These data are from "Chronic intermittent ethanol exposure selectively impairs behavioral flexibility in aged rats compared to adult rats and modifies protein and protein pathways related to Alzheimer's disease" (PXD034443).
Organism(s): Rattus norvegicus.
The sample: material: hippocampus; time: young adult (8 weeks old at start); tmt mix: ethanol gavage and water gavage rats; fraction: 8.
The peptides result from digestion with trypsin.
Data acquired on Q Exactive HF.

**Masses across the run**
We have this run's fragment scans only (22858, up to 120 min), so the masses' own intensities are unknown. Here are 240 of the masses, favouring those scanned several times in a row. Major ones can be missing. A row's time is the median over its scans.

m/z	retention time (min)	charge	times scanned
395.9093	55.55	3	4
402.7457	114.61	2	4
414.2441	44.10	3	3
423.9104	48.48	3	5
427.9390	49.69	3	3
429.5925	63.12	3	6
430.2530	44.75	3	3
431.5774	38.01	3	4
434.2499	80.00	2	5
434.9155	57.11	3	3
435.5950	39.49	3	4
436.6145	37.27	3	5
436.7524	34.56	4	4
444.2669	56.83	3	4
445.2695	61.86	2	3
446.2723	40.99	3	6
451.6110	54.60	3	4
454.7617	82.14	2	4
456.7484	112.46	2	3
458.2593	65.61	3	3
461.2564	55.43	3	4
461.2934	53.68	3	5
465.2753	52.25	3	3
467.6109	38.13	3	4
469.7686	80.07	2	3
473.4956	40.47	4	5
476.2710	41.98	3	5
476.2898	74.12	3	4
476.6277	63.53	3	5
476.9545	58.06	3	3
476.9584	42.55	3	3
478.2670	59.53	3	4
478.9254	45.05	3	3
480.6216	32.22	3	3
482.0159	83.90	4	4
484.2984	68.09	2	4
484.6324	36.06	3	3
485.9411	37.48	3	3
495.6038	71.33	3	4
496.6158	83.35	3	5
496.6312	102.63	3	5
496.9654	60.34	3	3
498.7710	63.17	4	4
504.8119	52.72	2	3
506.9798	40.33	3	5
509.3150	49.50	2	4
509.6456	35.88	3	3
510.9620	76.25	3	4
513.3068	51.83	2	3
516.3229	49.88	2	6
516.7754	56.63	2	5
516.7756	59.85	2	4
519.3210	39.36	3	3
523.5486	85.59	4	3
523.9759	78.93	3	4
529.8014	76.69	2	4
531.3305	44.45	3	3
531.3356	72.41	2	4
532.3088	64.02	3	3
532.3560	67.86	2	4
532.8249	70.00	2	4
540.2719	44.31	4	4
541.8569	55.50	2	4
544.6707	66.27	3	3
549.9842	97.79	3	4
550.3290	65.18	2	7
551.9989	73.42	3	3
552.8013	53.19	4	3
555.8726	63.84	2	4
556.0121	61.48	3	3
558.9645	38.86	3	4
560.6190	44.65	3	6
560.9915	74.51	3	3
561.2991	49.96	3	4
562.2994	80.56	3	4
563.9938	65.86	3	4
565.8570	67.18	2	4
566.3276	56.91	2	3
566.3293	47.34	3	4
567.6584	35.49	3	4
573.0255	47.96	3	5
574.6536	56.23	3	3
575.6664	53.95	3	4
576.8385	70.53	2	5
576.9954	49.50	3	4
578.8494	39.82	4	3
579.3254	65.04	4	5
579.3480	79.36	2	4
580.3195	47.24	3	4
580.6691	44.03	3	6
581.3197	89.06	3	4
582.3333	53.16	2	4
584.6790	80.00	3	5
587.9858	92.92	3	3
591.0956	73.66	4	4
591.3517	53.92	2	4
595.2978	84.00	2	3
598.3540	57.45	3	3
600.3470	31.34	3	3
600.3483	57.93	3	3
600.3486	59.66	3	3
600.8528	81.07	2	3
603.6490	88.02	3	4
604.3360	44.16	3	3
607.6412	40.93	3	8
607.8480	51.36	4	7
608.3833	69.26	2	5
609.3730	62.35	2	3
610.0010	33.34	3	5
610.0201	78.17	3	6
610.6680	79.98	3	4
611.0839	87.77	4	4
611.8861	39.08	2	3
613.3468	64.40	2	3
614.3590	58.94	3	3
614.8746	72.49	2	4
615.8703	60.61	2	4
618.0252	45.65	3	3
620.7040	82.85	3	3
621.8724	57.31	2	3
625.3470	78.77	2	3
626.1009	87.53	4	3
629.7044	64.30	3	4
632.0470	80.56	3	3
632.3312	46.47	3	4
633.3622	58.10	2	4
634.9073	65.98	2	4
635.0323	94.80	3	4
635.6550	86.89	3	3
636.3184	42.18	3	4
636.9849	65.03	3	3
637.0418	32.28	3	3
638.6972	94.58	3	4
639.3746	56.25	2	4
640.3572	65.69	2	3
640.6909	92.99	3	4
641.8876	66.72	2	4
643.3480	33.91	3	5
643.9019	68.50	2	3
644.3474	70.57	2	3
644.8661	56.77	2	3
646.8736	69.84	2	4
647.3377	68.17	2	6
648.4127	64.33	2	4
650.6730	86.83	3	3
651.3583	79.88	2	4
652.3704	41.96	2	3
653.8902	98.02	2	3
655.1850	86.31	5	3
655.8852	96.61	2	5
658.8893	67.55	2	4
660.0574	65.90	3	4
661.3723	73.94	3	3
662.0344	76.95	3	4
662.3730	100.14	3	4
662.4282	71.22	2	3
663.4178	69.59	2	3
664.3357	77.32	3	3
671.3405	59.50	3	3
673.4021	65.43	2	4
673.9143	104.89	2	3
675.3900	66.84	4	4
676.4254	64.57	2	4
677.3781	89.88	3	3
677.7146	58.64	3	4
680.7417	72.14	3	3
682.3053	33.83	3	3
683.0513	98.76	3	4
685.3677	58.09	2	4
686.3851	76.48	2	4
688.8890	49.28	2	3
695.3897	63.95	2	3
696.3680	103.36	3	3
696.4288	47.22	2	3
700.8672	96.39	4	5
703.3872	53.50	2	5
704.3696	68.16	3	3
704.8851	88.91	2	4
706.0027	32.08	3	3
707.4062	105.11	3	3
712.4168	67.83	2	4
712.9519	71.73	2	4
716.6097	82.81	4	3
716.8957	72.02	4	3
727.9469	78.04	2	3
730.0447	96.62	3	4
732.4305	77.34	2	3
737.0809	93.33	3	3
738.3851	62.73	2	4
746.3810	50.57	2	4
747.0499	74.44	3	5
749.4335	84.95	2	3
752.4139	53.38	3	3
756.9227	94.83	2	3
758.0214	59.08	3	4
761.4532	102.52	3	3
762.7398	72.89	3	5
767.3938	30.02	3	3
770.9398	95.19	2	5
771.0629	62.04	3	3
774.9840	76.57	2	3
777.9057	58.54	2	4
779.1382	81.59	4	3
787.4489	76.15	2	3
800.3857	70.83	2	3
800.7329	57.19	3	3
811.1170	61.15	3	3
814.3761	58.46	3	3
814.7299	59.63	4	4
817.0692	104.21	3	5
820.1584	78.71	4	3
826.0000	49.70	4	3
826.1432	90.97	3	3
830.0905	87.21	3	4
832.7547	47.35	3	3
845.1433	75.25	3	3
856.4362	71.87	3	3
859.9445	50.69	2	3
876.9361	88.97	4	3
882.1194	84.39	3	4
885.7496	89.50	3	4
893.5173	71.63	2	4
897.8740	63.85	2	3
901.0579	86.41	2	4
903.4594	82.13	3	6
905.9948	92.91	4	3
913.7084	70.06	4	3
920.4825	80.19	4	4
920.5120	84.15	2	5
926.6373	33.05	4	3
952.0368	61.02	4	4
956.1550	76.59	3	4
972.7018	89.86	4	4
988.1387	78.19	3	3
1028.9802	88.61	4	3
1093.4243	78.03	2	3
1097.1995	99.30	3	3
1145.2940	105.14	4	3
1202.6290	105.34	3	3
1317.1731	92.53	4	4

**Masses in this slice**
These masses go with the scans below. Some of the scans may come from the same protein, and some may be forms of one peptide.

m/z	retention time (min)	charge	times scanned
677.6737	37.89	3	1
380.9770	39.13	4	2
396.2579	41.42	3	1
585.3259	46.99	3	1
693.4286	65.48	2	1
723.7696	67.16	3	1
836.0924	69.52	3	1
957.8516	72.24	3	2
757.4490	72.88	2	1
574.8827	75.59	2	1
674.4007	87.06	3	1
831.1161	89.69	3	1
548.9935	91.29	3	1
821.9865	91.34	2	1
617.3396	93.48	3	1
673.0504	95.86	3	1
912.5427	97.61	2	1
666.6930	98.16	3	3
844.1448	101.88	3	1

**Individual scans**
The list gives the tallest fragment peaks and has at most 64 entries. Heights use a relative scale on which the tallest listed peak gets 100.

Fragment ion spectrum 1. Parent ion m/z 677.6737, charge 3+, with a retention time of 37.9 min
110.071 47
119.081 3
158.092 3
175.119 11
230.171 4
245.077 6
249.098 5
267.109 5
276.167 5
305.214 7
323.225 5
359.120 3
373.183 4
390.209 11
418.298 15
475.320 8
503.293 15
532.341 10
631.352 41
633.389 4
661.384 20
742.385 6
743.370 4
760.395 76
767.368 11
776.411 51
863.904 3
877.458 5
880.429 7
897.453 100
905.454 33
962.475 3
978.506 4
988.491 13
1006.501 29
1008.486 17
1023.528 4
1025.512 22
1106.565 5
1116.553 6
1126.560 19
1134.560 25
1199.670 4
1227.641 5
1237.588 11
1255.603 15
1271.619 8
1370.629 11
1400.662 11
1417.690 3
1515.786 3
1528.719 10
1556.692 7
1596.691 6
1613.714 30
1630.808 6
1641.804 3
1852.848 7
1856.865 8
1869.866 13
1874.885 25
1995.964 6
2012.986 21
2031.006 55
First choice: [TMTpro]-LGGEDETQHEQLNTR - secure
Protein: ADAM metallopeptidase domain 22 (Adam22, A0A8I5Y6E8)
Fragment matches: 175.12: y1, 276.17: y2, 390.21: y3, 503.29: y4, 631.35: y5, 760.40: y6, 897.45: y7, 1025.51: y8, 1126.56: y9, 1255.60: y10, 1370.63: y11, 1556.69: y13, 1613.71: y14, 418.30: b1, 475.32: b2, 532.34: b3, 661.38: b4, 776.41: b5, 905.45: b6, 1006.50: b7, 1134.56: b8, 1271.62: b9, 1400.66: b10, 1528.72: b11, 1641.80: b12, 158.09: y1-NH3, 373.18: y3-NH3, 742.39: y6-H2O, 743.37: y6-NH3, 880.43: y7-NH3, 1008.49: y8-NH3, 1237.59: y10-H2O, 1596.69: y14-NH3, 988.49: b7-H2O, 1116.55: b8-H2O, 633.39: a4, 877.46: a6, 978.51: a7, 1106.57: a8, 2031.01: parent, 245.08: int(ED), 249.10: int(HE-H2O), 267.11: int(HE), 359.12: int(GGED), 110.07: imm. H, 305.21: intact tag

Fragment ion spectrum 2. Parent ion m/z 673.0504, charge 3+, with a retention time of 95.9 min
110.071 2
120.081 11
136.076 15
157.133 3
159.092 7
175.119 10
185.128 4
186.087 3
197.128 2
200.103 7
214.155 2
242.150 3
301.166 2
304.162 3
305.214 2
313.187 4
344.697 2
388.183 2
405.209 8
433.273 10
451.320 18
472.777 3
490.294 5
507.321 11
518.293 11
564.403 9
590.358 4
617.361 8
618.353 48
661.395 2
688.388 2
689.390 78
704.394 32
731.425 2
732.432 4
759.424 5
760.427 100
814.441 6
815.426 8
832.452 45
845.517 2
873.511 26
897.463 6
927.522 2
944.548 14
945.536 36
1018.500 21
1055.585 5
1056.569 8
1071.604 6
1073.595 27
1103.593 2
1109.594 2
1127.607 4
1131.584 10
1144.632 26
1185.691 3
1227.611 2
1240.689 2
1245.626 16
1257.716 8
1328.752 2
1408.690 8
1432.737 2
First choice: [TMTpro]-QGQAALAQLQSVLTER - secure
Protein: Tubulin-specific chaperone C (Tbcc, M0R7S2)
Fragment matches: 175.12: y1, 304.16: y2, 405.21: y3, 518.29: y4, 617.36: y5, 704.39: y6, 832.45: y7, 945.54: y8, 1073.60: y9, 1144.63: y10, 1257.72: y11, 1328.75: y12, 433.27: b1, 490.29: b2, 618.35: b3, 689.39: b4, 760.43: b5, 873.51: b6, 944.55: b7, 1185.69: b9, 388.18: y3-NH3, 814.44: y7-H2O, 815.43: y7-NH3, 1056.57: y9-NH3, 1127.61: y10-NH3, 1240.69: y11-NH3, 927.52: b7-NH3, 1055.59: b8-NH3, 590.36: a3, 661.40: a4, 732.43: a5, 845.52: a6, 157.13: int(AL-CO), 185.13: int(AL), 186.09: int(GQ), 200.10: int(QA), 214.16: int(QL-CO), 242.15: int(QL), 313.19: int(LAQ), 305.21: intact tag

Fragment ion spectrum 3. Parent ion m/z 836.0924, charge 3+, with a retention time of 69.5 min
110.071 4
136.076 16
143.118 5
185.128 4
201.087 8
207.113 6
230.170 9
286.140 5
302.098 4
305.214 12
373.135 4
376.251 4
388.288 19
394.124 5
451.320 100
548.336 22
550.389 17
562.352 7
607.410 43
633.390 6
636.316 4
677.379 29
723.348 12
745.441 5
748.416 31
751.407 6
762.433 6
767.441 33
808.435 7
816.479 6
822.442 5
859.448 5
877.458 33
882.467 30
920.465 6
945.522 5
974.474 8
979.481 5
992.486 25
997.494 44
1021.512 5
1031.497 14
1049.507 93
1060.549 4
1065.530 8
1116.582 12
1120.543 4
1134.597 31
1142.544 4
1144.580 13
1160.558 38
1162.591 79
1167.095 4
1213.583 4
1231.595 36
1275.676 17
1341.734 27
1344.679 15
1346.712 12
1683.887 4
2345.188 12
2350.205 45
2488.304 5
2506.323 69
First choice: DK[TMTpro]EAEDGIIAYDDC[Carbamidomethyl]GVK[TMTpro] - secure
Protein: Cold shock domain-containing protein E1 (Csde1, P18395)
Fragment matches: 451.32: y1, 550.39: y2, 607.41: y3, 767.44: y4, 882.47: y5, 997.49: y6, 1160.56: y7, 1231.60: y8, 1344.68: y9, 548.34: b2, 677.38: b3, 748.42: b4, 877.46: b5, 992.49: b6, 1049.51: b7, 1162.59: b8, 1275.68: b9, 1346.71: b10, 979.48: y6-H2O, 1142.54: y7-H2O, 1213.58: y8-H2O, 859.45: b5-H2O, 974.47: b6-H2O, 1031.50: b7-H2O, 1144.58: b8-H2O, 1021.51: a7, 1134.60: a8, 185.13: int(IA), 201.09: int(EA), 286.14: int(DGI), 302.10: int(EDG), 373.14: int(AEDG), 394.12: int(YDD), 562.35: int(K[TMTpro]E), 633.39: int(K[TMTpro]EA), 762.43: int(K[TMTpro]EAE), 136.08: imm. Y, 305.21: intact tag

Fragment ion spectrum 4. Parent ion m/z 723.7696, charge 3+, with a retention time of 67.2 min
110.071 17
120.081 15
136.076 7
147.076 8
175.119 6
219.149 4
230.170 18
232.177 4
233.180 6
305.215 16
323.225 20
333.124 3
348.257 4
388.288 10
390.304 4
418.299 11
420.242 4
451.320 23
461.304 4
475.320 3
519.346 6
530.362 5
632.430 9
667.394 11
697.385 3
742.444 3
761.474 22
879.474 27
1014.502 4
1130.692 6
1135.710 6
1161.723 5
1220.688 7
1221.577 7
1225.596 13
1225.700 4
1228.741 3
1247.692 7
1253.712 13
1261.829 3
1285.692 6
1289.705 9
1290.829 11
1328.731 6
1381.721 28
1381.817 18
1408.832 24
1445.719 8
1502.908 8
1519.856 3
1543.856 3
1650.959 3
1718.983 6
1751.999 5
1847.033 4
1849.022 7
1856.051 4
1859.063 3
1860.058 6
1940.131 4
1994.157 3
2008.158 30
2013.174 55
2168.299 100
First choice: [TMTpro]-LTLEPK[TMTpro]PDTDK[TMTpro] - secure
Protein: non-specific serine/threonine protein kinase (Ttbk2, A0A8I6AER0)
Fragment matches: 451.32: y1, 667.39: y3, 879.47: y5, 1408.83: y7, 1650.96: y9, 1752.00: y10, 418.30: b1, 519.35: b2, 632.43: b3, 761.47: b4, 1290.83: b6, 1502.91: b8, 1718.98: b10, 1519.86: y8-H2O, 390.30: a1, 742.44: int(PK[TMTpro]PD), 305.22: intact tag

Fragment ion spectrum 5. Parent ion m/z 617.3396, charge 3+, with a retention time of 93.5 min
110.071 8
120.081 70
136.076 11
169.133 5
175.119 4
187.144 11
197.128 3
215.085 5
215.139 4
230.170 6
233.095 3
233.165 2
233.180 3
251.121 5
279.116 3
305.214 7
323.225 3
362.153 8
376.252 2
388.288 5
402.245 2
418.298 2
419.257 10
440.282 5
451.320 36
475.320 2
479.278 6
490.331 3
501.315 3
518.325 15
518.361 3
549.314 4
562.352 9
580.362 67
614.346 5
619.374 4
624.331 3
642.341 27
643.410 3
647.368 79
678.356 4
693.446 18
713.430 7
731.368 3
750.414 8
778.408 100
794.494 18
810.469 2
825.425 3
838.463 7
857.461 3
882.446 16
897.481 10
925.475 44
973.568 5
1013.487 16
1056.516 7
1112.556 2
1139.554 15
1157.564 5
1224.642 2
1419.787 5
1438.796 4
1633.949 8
First choice: [TMTpro]-NVEMFMTIEK[TMTpro] - secure
Protein: SWI/SNF related, matrix associated, actin dependent regulator of chromatin, subfamily c, member 2 (Smarcc2, D4A510)
Fragment matches: 451.32: y1, 580.36: y2, 693.45: y3, 794.49: y4, 419.26: b1, 518.33: b2, 647.37: b3, 778.41: b4, 925.48: b5, 1056.52: b6, 1157.56: b7, 562.35: y2-H2O, 1139.55: b7-H2O, 490.33: a2, 619.37: a3, 750.41: a4, 897.48: a5, 187.14: int(TI-CO), 197.13: int(TI-H2O), 215.09: int(MT-H2O), 215.14: int(TI), 233.10: int(MT), 251.12: int(MF-CO), 279.12: int(MF), 120.08: imm. F, 305.21: intact tag
Another precursor seems to contribute: [TMTpro]-SSYPVMGFEFQVR [z=3] - 175.12: y1, 402.25: y3, 479.28: b2, 549.31: y4, 642.34: b3, 678.36: y5, 825.43: y6, 838.46: b5, 882.45: y7, 1013.49: y8, 1112.56: y9

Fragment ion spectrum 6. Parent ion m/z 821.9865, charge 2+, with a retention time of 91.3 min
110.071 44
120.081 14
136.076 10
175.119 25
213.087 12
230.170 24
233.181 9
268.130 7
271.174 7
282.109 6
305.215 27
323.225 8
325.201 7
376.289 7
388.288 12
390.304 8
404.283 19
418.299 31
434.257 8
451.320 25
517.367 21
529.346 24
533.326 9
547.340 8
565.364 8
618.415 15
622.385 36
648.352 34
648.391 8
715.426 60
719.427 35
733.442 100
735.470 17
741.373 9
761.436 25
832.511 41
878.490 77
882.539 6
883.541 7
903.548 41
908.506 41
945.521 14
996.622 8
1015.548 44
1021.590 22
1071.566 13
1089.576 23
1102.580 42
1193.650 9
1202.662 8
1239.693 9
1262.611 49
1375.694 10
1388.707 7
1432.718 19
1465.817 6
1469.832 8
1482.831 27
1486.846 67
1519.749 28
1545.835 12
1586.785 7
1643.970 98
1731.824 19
First choice: [TMTpro]-VEDLFIGNK[TMTpro] - secure
Protein: Nucleoside diphosphate kinase homolog 7 (Nme7, Q9QXL7)
Fragment matches: 451.32: y1, 565.36: y2, 622.39: y3, 735.47: y4, 882.54: y5, 1239.69: y8, 404.28: b1, 533.33: b2, 648.35: b3, 761.44: b4, 908.51: b5, 1021.59: b6, 376.29: a1, 733.44: a4, 120.08: imm. F, 305.22: intact tag, 883.54: y5+i

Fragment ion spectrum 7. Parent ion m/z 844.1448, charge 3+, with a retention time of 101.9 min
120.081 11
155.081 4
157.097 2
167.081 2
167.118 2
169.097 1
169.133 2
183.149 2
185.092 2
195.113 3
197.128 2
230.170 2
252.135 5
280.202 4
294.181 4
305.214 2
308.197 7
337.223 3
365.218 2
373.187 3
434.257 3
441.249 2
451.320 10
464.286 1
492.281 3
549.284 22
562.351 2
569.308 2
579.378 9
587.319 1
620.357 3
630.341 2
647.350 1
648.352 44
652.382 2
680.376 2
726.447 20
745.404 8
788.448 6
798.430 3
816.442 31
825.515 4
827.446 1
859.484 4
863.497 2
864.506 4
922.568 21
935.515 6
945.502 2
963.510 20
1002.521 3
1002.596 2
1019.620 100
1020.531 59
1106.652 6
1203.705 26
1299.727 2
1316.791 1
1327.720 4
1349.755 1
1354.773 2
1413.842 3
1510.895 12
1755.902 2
First choice: [TMTpro]-EDVPAFGPPLPSPPVFQK[TMTpro] - secure
Protein: RAP1 GTPase activating protein 2 (Rap1gap2, A0A8I6AMZ1)
Fragment matches: 451.32: y1, 579.38: y2, 726.45: y3, 825.52: y4, 922.57: y5, 1019.62: y6, 1106.65: y7, 1203.71: y8, 1316.79: y9, 1413.84: y10, 1510.90: y11, 434.26: b1, 549.28: b2, 648.35: b3, 745.40: b4, 816.44: b5, 963.51: b6, 1020.53: b7, 1327.72: b10, 562.35: y2-NH3, 1002.60: y6-NH3, 630.34: b3-H2O, 798.43: b5-H2O, 945.50: b6-H2O, 1002.52: b7-H2O, 620.36: a3, 788.45: a5, 935.52: a6, 1299.73: a10, 155.08: int(GP), 157.10: int(PS-CO), 167.08: int(PS-H2O), 167.12: int(PP-CO), 169.10: int(PA), 169.13: int(VP-CO), 185.09: int(PS), 195.11: int(PP), 197.13: int(VP), 252.14: int(GPP), 294.18: int(PPV), 308.20: int(PPL), 365.22: int(GPPL), 373.19: int(PAFG), 441.25: int(PPVF), 492.28: int(PPLPS), 569.31: int(PPVFQ), 120.08: imm. F, 305.21: intact tag

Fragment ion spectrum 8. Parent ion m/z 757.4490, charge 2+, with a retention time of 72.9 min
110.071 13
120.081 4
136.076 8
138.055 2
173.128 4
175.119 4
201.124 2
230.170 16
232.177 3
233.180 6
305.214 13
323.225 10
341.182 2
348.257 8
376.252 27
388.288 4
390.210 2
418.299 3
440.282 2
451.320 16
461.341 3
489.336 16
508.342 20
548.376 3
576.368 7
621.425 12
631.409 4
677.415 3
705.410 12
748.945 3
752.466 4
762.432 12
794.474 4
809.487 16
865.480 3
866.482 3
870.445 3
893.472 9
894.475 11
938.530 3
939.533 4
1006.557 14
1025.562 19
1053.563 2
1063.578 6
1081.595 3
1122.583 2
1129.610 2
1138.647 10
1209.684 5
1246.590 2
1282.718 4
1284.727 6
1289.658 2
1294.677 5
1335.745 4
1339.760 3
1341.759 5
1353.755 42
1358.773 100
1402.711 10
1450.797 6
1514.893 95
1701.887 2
First choice: [TMTpro]-AISEGMLGK[TMTpro] - secure
Protein: Nucleoside diphosphate kinase homolog 7 (Nme7, Q9QXL7)
Fragment matches: 451.32: y1, 508.34: y2, 621.43: y3, 752.47: y4, 809.49: y5, 938.53: y6, 1025.56: y7, 1138.65: y8, 376.25: b1, 489.34: b2, 576.37: b3, 705.41: b4, 762.43: b5, 893.47: b6, 1006.56: b7, 1063.58: b8, 348.26: a1, 461.34: a2, 548.38: a3, 677.42: a4, 865.48: a6, 305.21: intact tag, 866.48: a6+i

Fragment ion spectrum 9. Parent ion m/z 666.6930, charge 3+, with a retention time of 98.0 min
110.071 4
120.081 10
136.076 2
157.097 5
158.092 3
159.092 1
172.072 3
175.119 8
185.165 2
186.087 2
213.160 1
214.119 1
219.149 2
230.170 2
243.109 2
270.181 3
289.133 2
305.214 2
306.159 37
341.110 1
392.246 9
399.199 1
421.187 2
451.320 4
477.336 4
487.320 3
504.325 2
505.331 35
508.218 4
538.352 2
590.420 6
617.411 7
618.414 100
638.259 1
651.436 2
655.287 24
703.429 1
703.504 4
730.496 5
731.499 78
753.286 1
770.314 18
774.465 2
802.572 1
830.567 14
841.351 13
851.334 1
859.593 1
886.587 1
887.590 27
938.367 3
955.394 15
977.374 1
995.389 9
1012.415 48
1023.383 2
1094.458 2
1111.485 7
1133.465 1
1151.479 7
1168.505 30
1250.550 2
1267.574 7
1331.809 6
First choice: [TMTpro]-SIIIVGVGNADFSDMR - secure
Protein: Copine-6 (Cpne6, A6KH05)
Fragment matches: 175.12: y1, 306.16: y2, 421.19: y3, 508.22: y4, 655.29: y5, 770.31: y6, 841.35: y7, 955.39: y8, 1012.42: y9, 1111.49: y10, 1168.51: y11, 1267.57: y12, 392.25: b1, 505.33: b2, 618.41: b3, 731.50: b4, 830.57: b5, 887.59: b6, 158.09: y1-NH3, 289.13: y2-NH3, 638.26: y5-NH3, 753.29: y6-NH3, 938.37: y8-NH3, 995.39: y9-NH3, 1094.46: y10-NH3, 1151.48: y11-NH3, 1250.55: y12-NH3, 487.32: b2-H2O, 477.34: a2, 590.42: a3, 703.50: a4, 802.57: a5, 859.59: a6, 157.10: int(VG), 172.07: int(GN), 185.17: int(IV-CO), 186.09: int(NA), 213.16: int(IV), 214.12: int(GVG), 243.11: int(GNA), 270.18: int(IVG), 120.08: imm. F, 305.21: intact tag

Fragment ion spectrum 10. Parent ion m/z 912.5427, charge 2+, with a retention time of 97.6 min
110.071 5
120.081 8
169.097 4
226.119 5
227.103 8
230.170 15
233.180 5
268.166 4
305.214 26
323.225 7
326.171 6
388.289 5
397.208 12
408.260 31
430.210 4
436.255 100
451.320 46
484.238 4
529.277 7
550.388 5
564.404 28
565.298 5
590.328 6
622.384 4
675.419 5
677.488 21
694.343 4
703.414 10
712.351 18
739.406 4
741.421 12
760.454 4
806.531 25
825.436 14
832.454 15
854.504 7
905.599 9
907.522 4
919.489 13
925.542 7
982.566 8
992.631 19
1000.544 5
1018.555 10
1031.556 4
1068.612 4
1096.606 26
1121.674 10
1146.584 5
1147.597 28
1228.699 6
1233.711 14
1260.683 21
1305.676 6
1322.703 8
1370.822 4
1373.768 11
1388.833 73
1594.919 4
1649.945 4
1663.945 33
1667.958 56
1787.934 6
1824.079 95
First choice: [TMTpro]-MPGLESVEILK[TMTpro] - secure
Protein: Pyruvate dehydrogenase phosphatase regulatory subunit, mitochondrial (Pdpr, A0A8I5ZQQ3)
Fragment matches: 451.32: y1, 564.40: y2, 677.49: y3, 806.53: y4, 905.60: y5, 992.63: y6, 1121.67: y7, 1388.83: y10, 436.26: b1, 590.33: b3, 703.41: b4, 832.45: b5, 919.49: b6, 1018.56: b7, 1147.60: b8, 1260.68: b9, 1373.77: b10, 1370.82: y10-H2O, 1000.54: b7-H2O, 408.26: a1, 675.42: a4, 1824.08: parent, 268.17: int(PGL), 397.21: int(PGLE), 484.24: int(PGLES), 305.21: intact tag

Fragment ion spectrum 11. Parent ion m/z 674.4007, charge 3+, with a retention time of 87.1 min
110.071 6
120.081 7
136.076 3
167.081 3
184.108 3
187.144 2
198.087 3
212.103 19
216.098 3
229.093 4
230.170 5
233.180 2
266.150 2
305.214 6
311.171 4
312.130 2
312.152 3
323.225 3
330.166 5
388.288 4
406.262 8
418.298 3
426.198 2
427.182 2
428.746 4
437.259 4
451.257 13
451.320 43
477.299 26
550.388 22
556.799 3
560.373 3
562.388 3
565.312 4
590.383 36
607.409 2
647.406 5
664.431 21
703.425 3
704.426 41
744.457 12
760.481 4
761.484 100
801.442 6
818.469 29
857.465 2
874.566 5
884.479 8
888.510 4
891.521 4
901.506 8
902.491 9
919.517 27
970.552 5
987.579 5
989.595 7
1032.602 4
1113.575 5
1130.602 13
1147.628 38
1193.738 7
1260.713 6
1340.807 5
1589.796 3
First choice: [TMTpro]-TALNNTLDLPNVK[TMTpro] - secure
Protein: WASH complex subunit 5 (Washc5, A0A8I6AFP0)
Fragment matches: 451.32: y1, 550.39: y2, 664.43: y3, 761.48: y4, 874.57: y5, 989.60: y6, 406.26: b1, 477.30: b2, 590.38: b3, 704.43: b4, 818.47: b5, 919.52: b6, 1032.60: b7, 1147.63: b8, 1260.71: b9, 647.41: y3-NH3, 744.46: y4-NH3, 801.44: b5-NH3, 901.51: b6-H2O, 902.49: b6-NH3, 1130.60: b8-NH3, 562.39: a3, 891.52: a6, 184.11: int(PN-CO), 198.09: int(NT-H2O), 212.10: int(PN), 216.10: int(NT), 229.09: int(NN), 311.17: int(PNV), 330.17: int(TLD), 305.21: intact tag

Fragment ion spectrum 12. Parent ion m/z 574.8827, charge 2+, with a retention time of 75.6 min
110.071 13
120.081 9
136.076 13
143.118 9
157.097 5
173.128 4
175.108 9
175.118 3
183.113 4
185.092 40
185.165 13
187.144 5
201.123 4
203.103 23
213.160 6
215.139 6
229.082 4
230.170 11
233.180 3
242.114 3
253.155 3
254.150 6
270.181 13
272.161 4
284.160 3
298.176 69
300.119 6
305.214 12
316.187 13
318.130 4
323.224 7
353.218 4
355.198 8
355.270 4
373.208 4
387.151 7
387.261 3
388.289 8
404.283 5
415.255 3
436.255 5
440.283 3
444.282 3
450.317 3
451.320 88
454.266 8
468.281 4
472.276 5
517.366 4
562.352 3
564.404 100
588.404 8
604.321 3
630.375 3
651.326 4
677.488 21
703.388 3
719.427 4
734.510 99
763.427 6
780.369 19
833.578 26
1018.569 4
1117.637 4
First choice: TTLVGIIK[TMTpro] - secure
Protein: WASH complex subunit 5 (Washc5, A0A8I6AFP0)
Fragment matches: 451.32: y1, 564.40: y2, 677.49: y3, 734.51: y4, 833.58: y5, 203.10: b2, 316.19: b3, 415.26: b4, 472.28: b5, 185.09: b2-H2O, 298.18: b3-H2O, 454.27: b5-H2O, 175.11: a2, 387.26: a4, 444.28: a5, 157.10: int(VG), 185.17: int(LV-CO), 187.14: int(TL-CO), 213.16: int(LV), 215.14: int(TL), 270.18: int(LVG), 305.21: intact tag

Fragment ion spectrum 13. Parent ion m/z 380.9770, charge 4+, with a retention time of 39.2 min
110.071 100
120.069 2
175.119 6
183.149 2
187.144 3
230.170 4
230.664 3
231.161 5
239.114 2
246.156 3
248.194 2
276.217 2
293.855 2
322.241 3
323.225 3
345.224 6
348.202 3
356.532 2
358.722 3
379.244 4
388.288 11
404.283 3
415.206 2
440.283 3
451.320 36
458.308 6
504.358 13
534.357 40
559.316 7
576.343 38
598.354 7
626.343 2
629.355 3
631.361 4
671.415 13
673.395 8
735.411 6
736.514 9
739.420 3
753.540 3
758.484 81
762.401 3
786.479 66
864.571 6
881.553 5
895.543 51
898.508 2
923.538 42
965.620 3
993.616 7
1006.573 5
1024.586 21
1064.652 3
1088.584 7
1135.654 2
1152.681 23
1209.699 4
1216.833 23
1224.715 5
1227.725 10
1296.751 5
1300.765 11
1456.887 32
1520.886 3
First choice: [TMTpro]-RDPLHM[Oxidation]K[TMTpro] - secure
Protein: Reticulon 4 interacting protein 1 (Rtn4ip1, A0ABK0L383)
Fragment matches: 451.32: y1, 598.35: y2, 735.41: y3, 231.16: b1²⁺, 576.34: b2, 673.40: b3, 786.48: b4, 923.54: b5, 534.36: y2-CH4SO, 671.42: y3-CH4SO, 881.55: y5-CH4SO, 559.32: b2-NH3, 1006.57: b6-CH4SO, 758.48: a4, 895.54: a5, 1520.89: parent, 348.20: int(PLH), 110.07: imm. H

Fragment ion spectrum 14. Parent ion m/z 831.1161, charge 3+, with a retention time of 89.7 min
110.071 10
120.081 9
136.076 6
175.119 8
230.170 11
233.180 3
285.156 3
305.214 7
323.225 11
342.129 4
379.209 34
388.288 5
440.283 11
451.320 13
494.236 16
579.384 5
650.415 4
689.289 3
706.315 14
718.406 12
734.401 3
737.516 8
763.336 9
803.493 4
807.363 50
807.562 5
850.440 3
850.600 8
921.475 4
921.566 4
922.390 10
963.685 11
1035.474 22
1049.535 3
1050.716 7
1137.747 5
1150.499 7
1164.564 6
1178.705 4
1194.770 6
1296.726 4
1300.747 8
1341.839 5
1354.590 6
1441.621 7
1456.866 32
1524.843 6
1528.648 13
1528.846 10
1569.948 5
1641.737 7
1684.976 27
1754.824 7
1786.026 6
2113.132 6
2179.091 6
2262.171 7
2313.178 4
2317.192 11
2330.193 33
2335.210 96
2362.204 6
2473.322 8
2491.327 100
First choice: [TMTpro]-K[TMTpro]LLSSGFDIDTPDDFGR - secure
Protein: Ankyrin repeat domain 28 (Ankrd28, A0A8I6APS9)
Fragment matches: 175.12: y1, 379.21: y3, 494.24: y4, 706.32: y6, 807.36: y7, 922.39: y8, 1035.47: y9, 1150.50: y10, 1354.59: y12, 1441.62: y13, 1528.65: y14, 1641.74: y15, 1754.82: y16, 737.52: b1, 850.60: b2, 963.69: b3, 1050.72: b4, 1137.75: b5, 1194.77: b6, 1341.84: b7, 1456.87: b8, 1569.95: b9, 1684.98: b10, 1786.03: b11, 2113.13: b14, 689.29: y6-NH3, 2491.33: parent, 120.08: imm. F, 305.21: intact tag

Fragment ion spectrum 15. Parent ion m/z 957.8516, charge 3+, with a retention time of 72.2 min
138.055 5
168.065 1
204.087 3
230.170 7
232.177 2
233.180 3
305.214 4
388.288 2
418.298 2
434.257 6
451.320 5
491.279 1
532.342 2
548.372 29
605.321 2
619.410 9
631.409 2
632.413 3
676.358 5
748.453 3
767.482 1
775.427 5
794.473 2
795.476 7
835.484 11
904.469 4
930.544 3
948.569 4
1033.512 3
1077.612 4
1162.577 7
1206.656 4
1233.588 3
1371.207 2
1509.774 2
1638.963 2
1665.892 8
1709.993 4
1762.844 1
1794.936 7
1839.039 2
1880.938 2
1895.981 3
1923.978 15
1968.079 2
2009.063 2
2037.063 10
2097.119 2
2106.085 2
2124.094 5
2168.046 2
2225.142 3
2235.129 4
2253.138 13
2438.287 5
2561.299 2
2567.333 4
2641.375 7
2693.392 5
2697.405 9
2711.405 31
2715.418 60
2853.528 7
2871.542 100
First choice: [TMTpro]-EGGGAVEEEAK[TMTpro]EEISEAPK[TMTpro] - secure
Protein: SWI/SNF related, matrix associated, actin dependent regulator of chromatin, subfamily c, member 2 (Smarcc2, D4A510)
Fragment matches: 451.32: y1, 548.37: y2, 619.41: y3, 748.45: y4, 835.48: y5, 948.57: y6, 1077.61: y7, 1206.66: y8, 1638.96: y9, 1709.99: y10, 1839.04: y11, 1968.08: y12, 2097.12: y13, 2438.29: y18, 434.26: b1, 491.28: b2, 605.32: b4, 676.36: b5, 775.43: b6, 904.47: b7, 1033.51: b8, 1233.59: b10, 1665.89: b11, 1794.94: b12, 1923.98: b13, 2037.06: b14, 2124.09: b15, 2253.14: b16, 2106.09: b15-H2O, 2235.13: b16-H2O, 1895.98: a13, 2009.06: a14, 2225.14: a16, 2871.54: parent, 305.21: intact tag

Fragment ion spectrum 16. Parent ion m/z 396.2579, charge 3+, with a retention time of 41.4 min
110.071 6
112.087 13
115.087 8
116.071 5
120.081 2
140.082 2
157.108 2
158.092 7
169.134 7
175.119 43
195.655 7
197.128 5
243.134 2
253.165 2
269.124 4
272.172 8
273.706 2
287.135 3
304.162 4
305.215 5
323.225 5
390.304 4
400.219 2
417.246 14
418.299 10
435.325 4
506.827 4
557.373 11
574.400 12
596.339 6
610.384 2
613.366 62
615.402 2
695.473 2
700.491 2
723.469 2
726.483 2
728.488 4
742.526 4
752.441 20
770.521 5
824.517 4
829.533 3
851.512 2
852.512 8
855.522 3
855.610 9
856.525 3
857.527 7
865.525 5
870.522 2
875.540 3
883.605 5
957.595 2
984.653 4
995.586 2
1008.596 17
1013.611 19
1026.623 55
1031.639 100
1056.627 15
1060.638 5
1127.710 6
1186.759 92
First choice: [TMTpro]-IRPVIER - secure
Protein: Reticulon 4 interacting protein 1 (Rtn4ip1, A0ABK0L383)
Fragment matches: 175.12: y1, 304.16: y2, 417.25: y3, 613.37: y5, 418.30: b1, 574.40: b2, 770.52: b4, 883.61: b5, 506.83: b6²⁺, 157.11: y1-H2O, 158.09: y1-NH3, 287.14: y2-NH3, 400.22: y3-NH3, 596.34: y5-NH3, 752.44: y6-NH3, 557.37: b2-NH3, 390.30: a1, 742.53: a4, 855.61: a5, 1186.76: parent, 112.09: imm. R-NH3, 305.22: intact tag

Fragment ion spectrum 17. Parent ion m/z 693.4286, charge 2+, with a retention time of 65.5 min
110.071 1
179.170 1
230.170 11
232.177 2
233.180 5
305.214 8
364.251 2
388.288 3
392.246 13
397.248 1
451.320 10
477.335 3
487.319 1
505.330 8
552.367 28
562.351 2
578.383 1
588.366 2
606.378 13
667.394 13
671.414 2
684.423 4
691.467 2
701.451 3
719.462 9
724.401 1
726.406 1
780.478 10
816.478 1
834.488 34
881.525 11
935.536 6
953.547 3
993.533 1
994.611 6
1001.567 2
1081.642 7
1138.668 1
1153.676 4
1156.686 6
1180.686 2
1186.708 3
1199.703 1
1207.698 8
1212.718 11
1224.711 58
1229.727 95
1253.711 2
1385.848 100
First choice: [TMTpro]-SLTLDTK[TMTpro] - secure
Protein: Leukotriene A-4 hydrolase (Lta4h, P30349)
Fragment matches: 451.32: y1, 552.37: y2, 667.39: y3, 780.48: y4, 881.53: y5, 994.61: y6, 392.25: b1, 505.33: b2, 606.38: b3, 719.46: b4, 834.49: b5, 935.54: b6, 487.32: b2-H2O, 588.37: b3-H2O, 701.45: b4-H2O, 816.48: b5-H2O, 364.25: a1, 477.34: a2, 578.38: a3, 691.47: a4, 684.42: parent-H2O²⁺, 1385.85: parent, 305.21: intact tag

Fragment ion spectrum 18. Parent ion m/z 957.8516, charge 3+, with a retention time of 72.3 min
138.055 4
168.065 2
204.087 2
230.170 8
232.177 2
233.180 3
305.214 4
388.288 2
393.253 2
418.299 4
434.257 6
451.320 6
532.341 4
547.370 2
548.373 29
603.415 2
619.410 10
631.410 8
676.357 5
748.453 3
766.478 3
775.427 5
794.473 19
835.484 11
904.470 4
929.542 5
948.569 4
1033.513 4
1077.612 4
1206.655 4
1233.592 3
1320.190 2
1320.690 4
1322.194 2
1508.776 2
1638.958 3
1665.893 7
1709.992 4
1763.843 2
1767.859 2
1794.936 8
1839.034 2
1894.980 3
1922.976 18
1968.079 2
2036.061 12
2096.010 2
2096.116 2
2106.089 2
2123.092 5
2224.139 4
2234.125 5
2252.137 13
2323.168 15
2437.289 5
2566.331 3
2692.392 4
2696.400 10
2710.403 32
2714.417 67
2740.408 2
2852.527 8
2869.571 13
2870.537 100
The same precursor as scan 15 and at about the same time. The peaks in common include scan 15's y5, y6, y7, y8, y9, y10, y11 and y12.
First choice: [TMTpro]-EGGGAVEEEAK[TMTpro]EEISEAPK[TMTpro] - secure
Protein: SWI/SNF related, matrix associated, actin dependent regulator of chromatin, subfamily c, member 2 (Smarcc2, D4A510)
Fragment matches: 451.32: y1, 548.37: y2, 619.41: y3, 748.45: y4, 835.48: y5, 948.57: y6, 1077.61: y7, 1206.66: y8, 1638.96: y9, 1709.99: y10, 1839.03: y11, 1968.08: y12, 434.26: b1, 676.36: b5, 775.43: b6, 904.47: b7, 1033.51: b8, 1233.59: b10, 1665.89: b11, 1794.94: b12, 2106.09: b15-H2O, 305.21: intact tag

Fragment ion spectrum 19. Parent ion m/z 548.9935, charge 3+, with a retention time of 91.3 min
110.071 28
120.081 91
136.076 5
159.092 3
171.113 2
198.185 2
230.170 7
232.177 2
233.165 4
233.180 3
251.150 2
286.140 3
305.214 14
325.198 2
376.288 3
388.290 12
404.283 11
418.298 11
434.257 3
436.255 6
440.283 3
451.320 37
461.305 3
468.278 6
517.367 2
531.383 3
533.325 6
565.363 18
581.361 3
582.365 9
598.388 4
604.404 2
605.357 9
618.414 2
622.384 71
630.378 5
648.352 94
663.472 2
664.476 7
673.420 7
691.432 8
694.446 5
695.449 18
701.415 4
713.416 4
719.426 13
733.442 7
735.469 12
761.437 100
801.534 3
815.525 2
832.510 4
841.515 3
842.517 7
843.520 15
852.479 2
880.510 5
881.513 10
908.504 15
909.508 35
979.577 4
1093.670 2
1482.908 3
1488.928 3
First choice: [TMTpro]-VEDLFIGNK[TMTpro] isolated at M+2 - secure
Protein: Nucleoside diphosphate kinase homolog 7 (Nme7, Q9QXL7)
Fragment matches: 451.32: y1, 565.36: y2, 622.38: y3, 735.47: y4, 404.28: b1, 533.33: b2, 648.35: b3, 761.44: b4, 908.50: b5, 605.36: y3-NH3, 376.29: a1, 733.44: a4, 880.51: a5, 171.11: int(IG), 120.08: imm. F, 305.21: intact tag, 881.51: a5+i, 909.51: b5+i

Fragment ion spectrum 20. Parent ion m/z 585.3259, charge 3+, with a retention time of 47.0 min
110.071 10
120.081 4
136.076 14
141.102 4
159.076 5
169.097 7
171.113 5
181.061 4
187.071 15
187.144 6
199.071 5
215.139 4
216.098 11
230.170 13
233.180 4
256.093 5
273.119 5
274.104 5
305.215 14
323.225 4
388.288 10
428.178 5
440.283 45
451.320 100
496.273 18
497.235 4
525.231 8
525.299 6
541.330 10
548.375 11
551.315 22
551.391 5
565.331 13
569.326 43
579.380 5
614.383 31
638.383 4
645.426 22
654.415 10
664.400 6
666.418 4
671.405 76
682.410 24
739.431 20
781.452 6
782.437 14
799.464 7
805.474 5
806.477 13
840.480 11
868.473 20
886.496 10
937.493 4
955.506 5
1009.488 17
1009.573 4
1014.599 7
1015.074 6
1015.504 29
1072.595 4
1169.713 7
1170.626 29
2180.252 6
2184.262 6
First choice: [TMTpro]-YTLGESQGYK[TMTpro] - secure
Protein: Leukotriene A-4 hydrolase (Lta4h, P30349)
Fragment matches: 451.32: y1, 614.38: y2, 671.41: y3, 799.46: y4, 886.50: y5, 569.33: b2, 682.41: b3, 739.43: b4, 868.47: b5, 955.51: b6, 781.45: y4-H2O, 782.44: y4-NH3, 551.32: b2-H2O, 664.40: b3-H2O, 937.49: b6-H2O, 440.28: a1, 541.33: a2, 654.42: a3, 840.48: a5, 159.08: int(GE-CO), 171.11: int(LG), 187.07: int(GE), 187.14: int(TL-CO), 215.14: int(TL), 216.10: int(SQ), 256.09: int(GES-H2O), 273.12: int(SQG), 274.10: int(GES), 136.08: imm. Y, 305.22: intact tag

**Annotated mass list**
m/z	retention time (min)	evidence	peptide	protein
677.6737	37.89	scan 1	[TMTpro]-LGGEDETQHEQLNTR	Adam22
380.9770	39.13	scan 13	[TMTpro]-RDPLHM[Oxidation]K[TMTpro]	Rtn4ip1
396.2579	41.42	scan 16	[TMTpro]-IRPVIER	Rtn4ip1
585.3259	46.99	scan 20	[TMTpro]-YTLGESQGYK[TMTpro]	Lta4h
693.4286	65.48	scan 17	[TMTpro]-SLTLDTK[TMTpro]	Lta4h
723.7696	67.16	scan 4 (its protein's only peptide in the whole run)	[TMTpro]-LTLEPK[TMTpro]PDTDK[TMTpro]	Ttbk2 (rests on one peptide)
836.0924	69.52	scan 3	DK[TMTpro]EAEDGIIAYDDC[Carbamidomethyl]GVK[TMTpro]	Csde1
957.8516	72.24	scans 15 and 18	[TMTpro]-EGGGAVEEEAK[TMTpro]EEISEAPK[TMTpro]	Smarcc2
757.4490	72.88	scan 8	[TMTpro]-AISEGMLGK[TMTpro]	Nme7
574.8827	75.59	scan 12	TTLVGIIK[TMTpro]	Washc5
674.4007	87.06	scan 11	[TMTpro]-TALNNTLDLPNVK[TMTpro]	Washc5
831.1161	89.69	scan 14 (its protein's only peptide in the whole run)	[TMTpro]-K[TMTpro]LLSSGFDIDTPDDFGR	Ankrd28 (rests on one peptide)
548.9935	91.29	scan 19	[TMTpro]-VEDLFIGNK[TMTpro] isolated at M+2	Nme7
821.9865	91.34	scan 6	[TMTpro]-VEDLFIGNK[TMTpro]	Nme7
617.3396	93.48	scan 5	[TMTpro]-NVEMFMTIEK[TMTpro]	Smarcc2
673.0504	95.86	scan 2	[TMTpro]-QGQAALAQLQSVLTER	Tbcc
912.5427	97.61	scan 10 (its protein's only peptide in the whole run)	[TMTpro]-MPGLESVEILK[TMTpro]	Pdpr (rests on one peptide)
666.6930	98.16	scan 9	[TMTpro]-SIIIVGVGNADFSDMR	Cpne6
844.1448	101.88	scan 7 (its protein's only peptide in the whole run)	[TMTpro]-EDVPAFGPPLPSPPVFQK[TMTpro]	Rap1gap2 (rests on one peptide)

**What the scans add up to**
- Scans 5, 15 and 18: 2 peptides of SWI/SNF related, matrix associated, actin dependent regulator of chromatin, subfamily c, member 2 (Smarcc2, D4A510). These scans cover residues 120-129 and 808-826 of its 1247 residues.
- Scans 6, 8 and 19: 2 peptides of Nucleoside diphosphate kinase homolog 7 (Nme7, Q9QXL7). These scans cover residues 76-84 and 267-275 of its 395 residues.
- Scans 11 and 12: 2 peptides of WASH complex subunit 5 (Washc5, A0A8I6AFP0). These scans cover residues 312-324 and 692-699 of its 1161 residues.
- Scans 13 and 16: 2 peptides of Reticulon 4 interacting protein 1 (Rtn4ip1, A0ABK0L383). These scans cover residues 116-122 and 375-381 of its 409 residues.
- Scans 17 and 20: 2 peptides of Leukotriene A-4 hydrolase (Lta4h, P30349). These scans cover residues 52-58 and 74-83 of its 611 residues.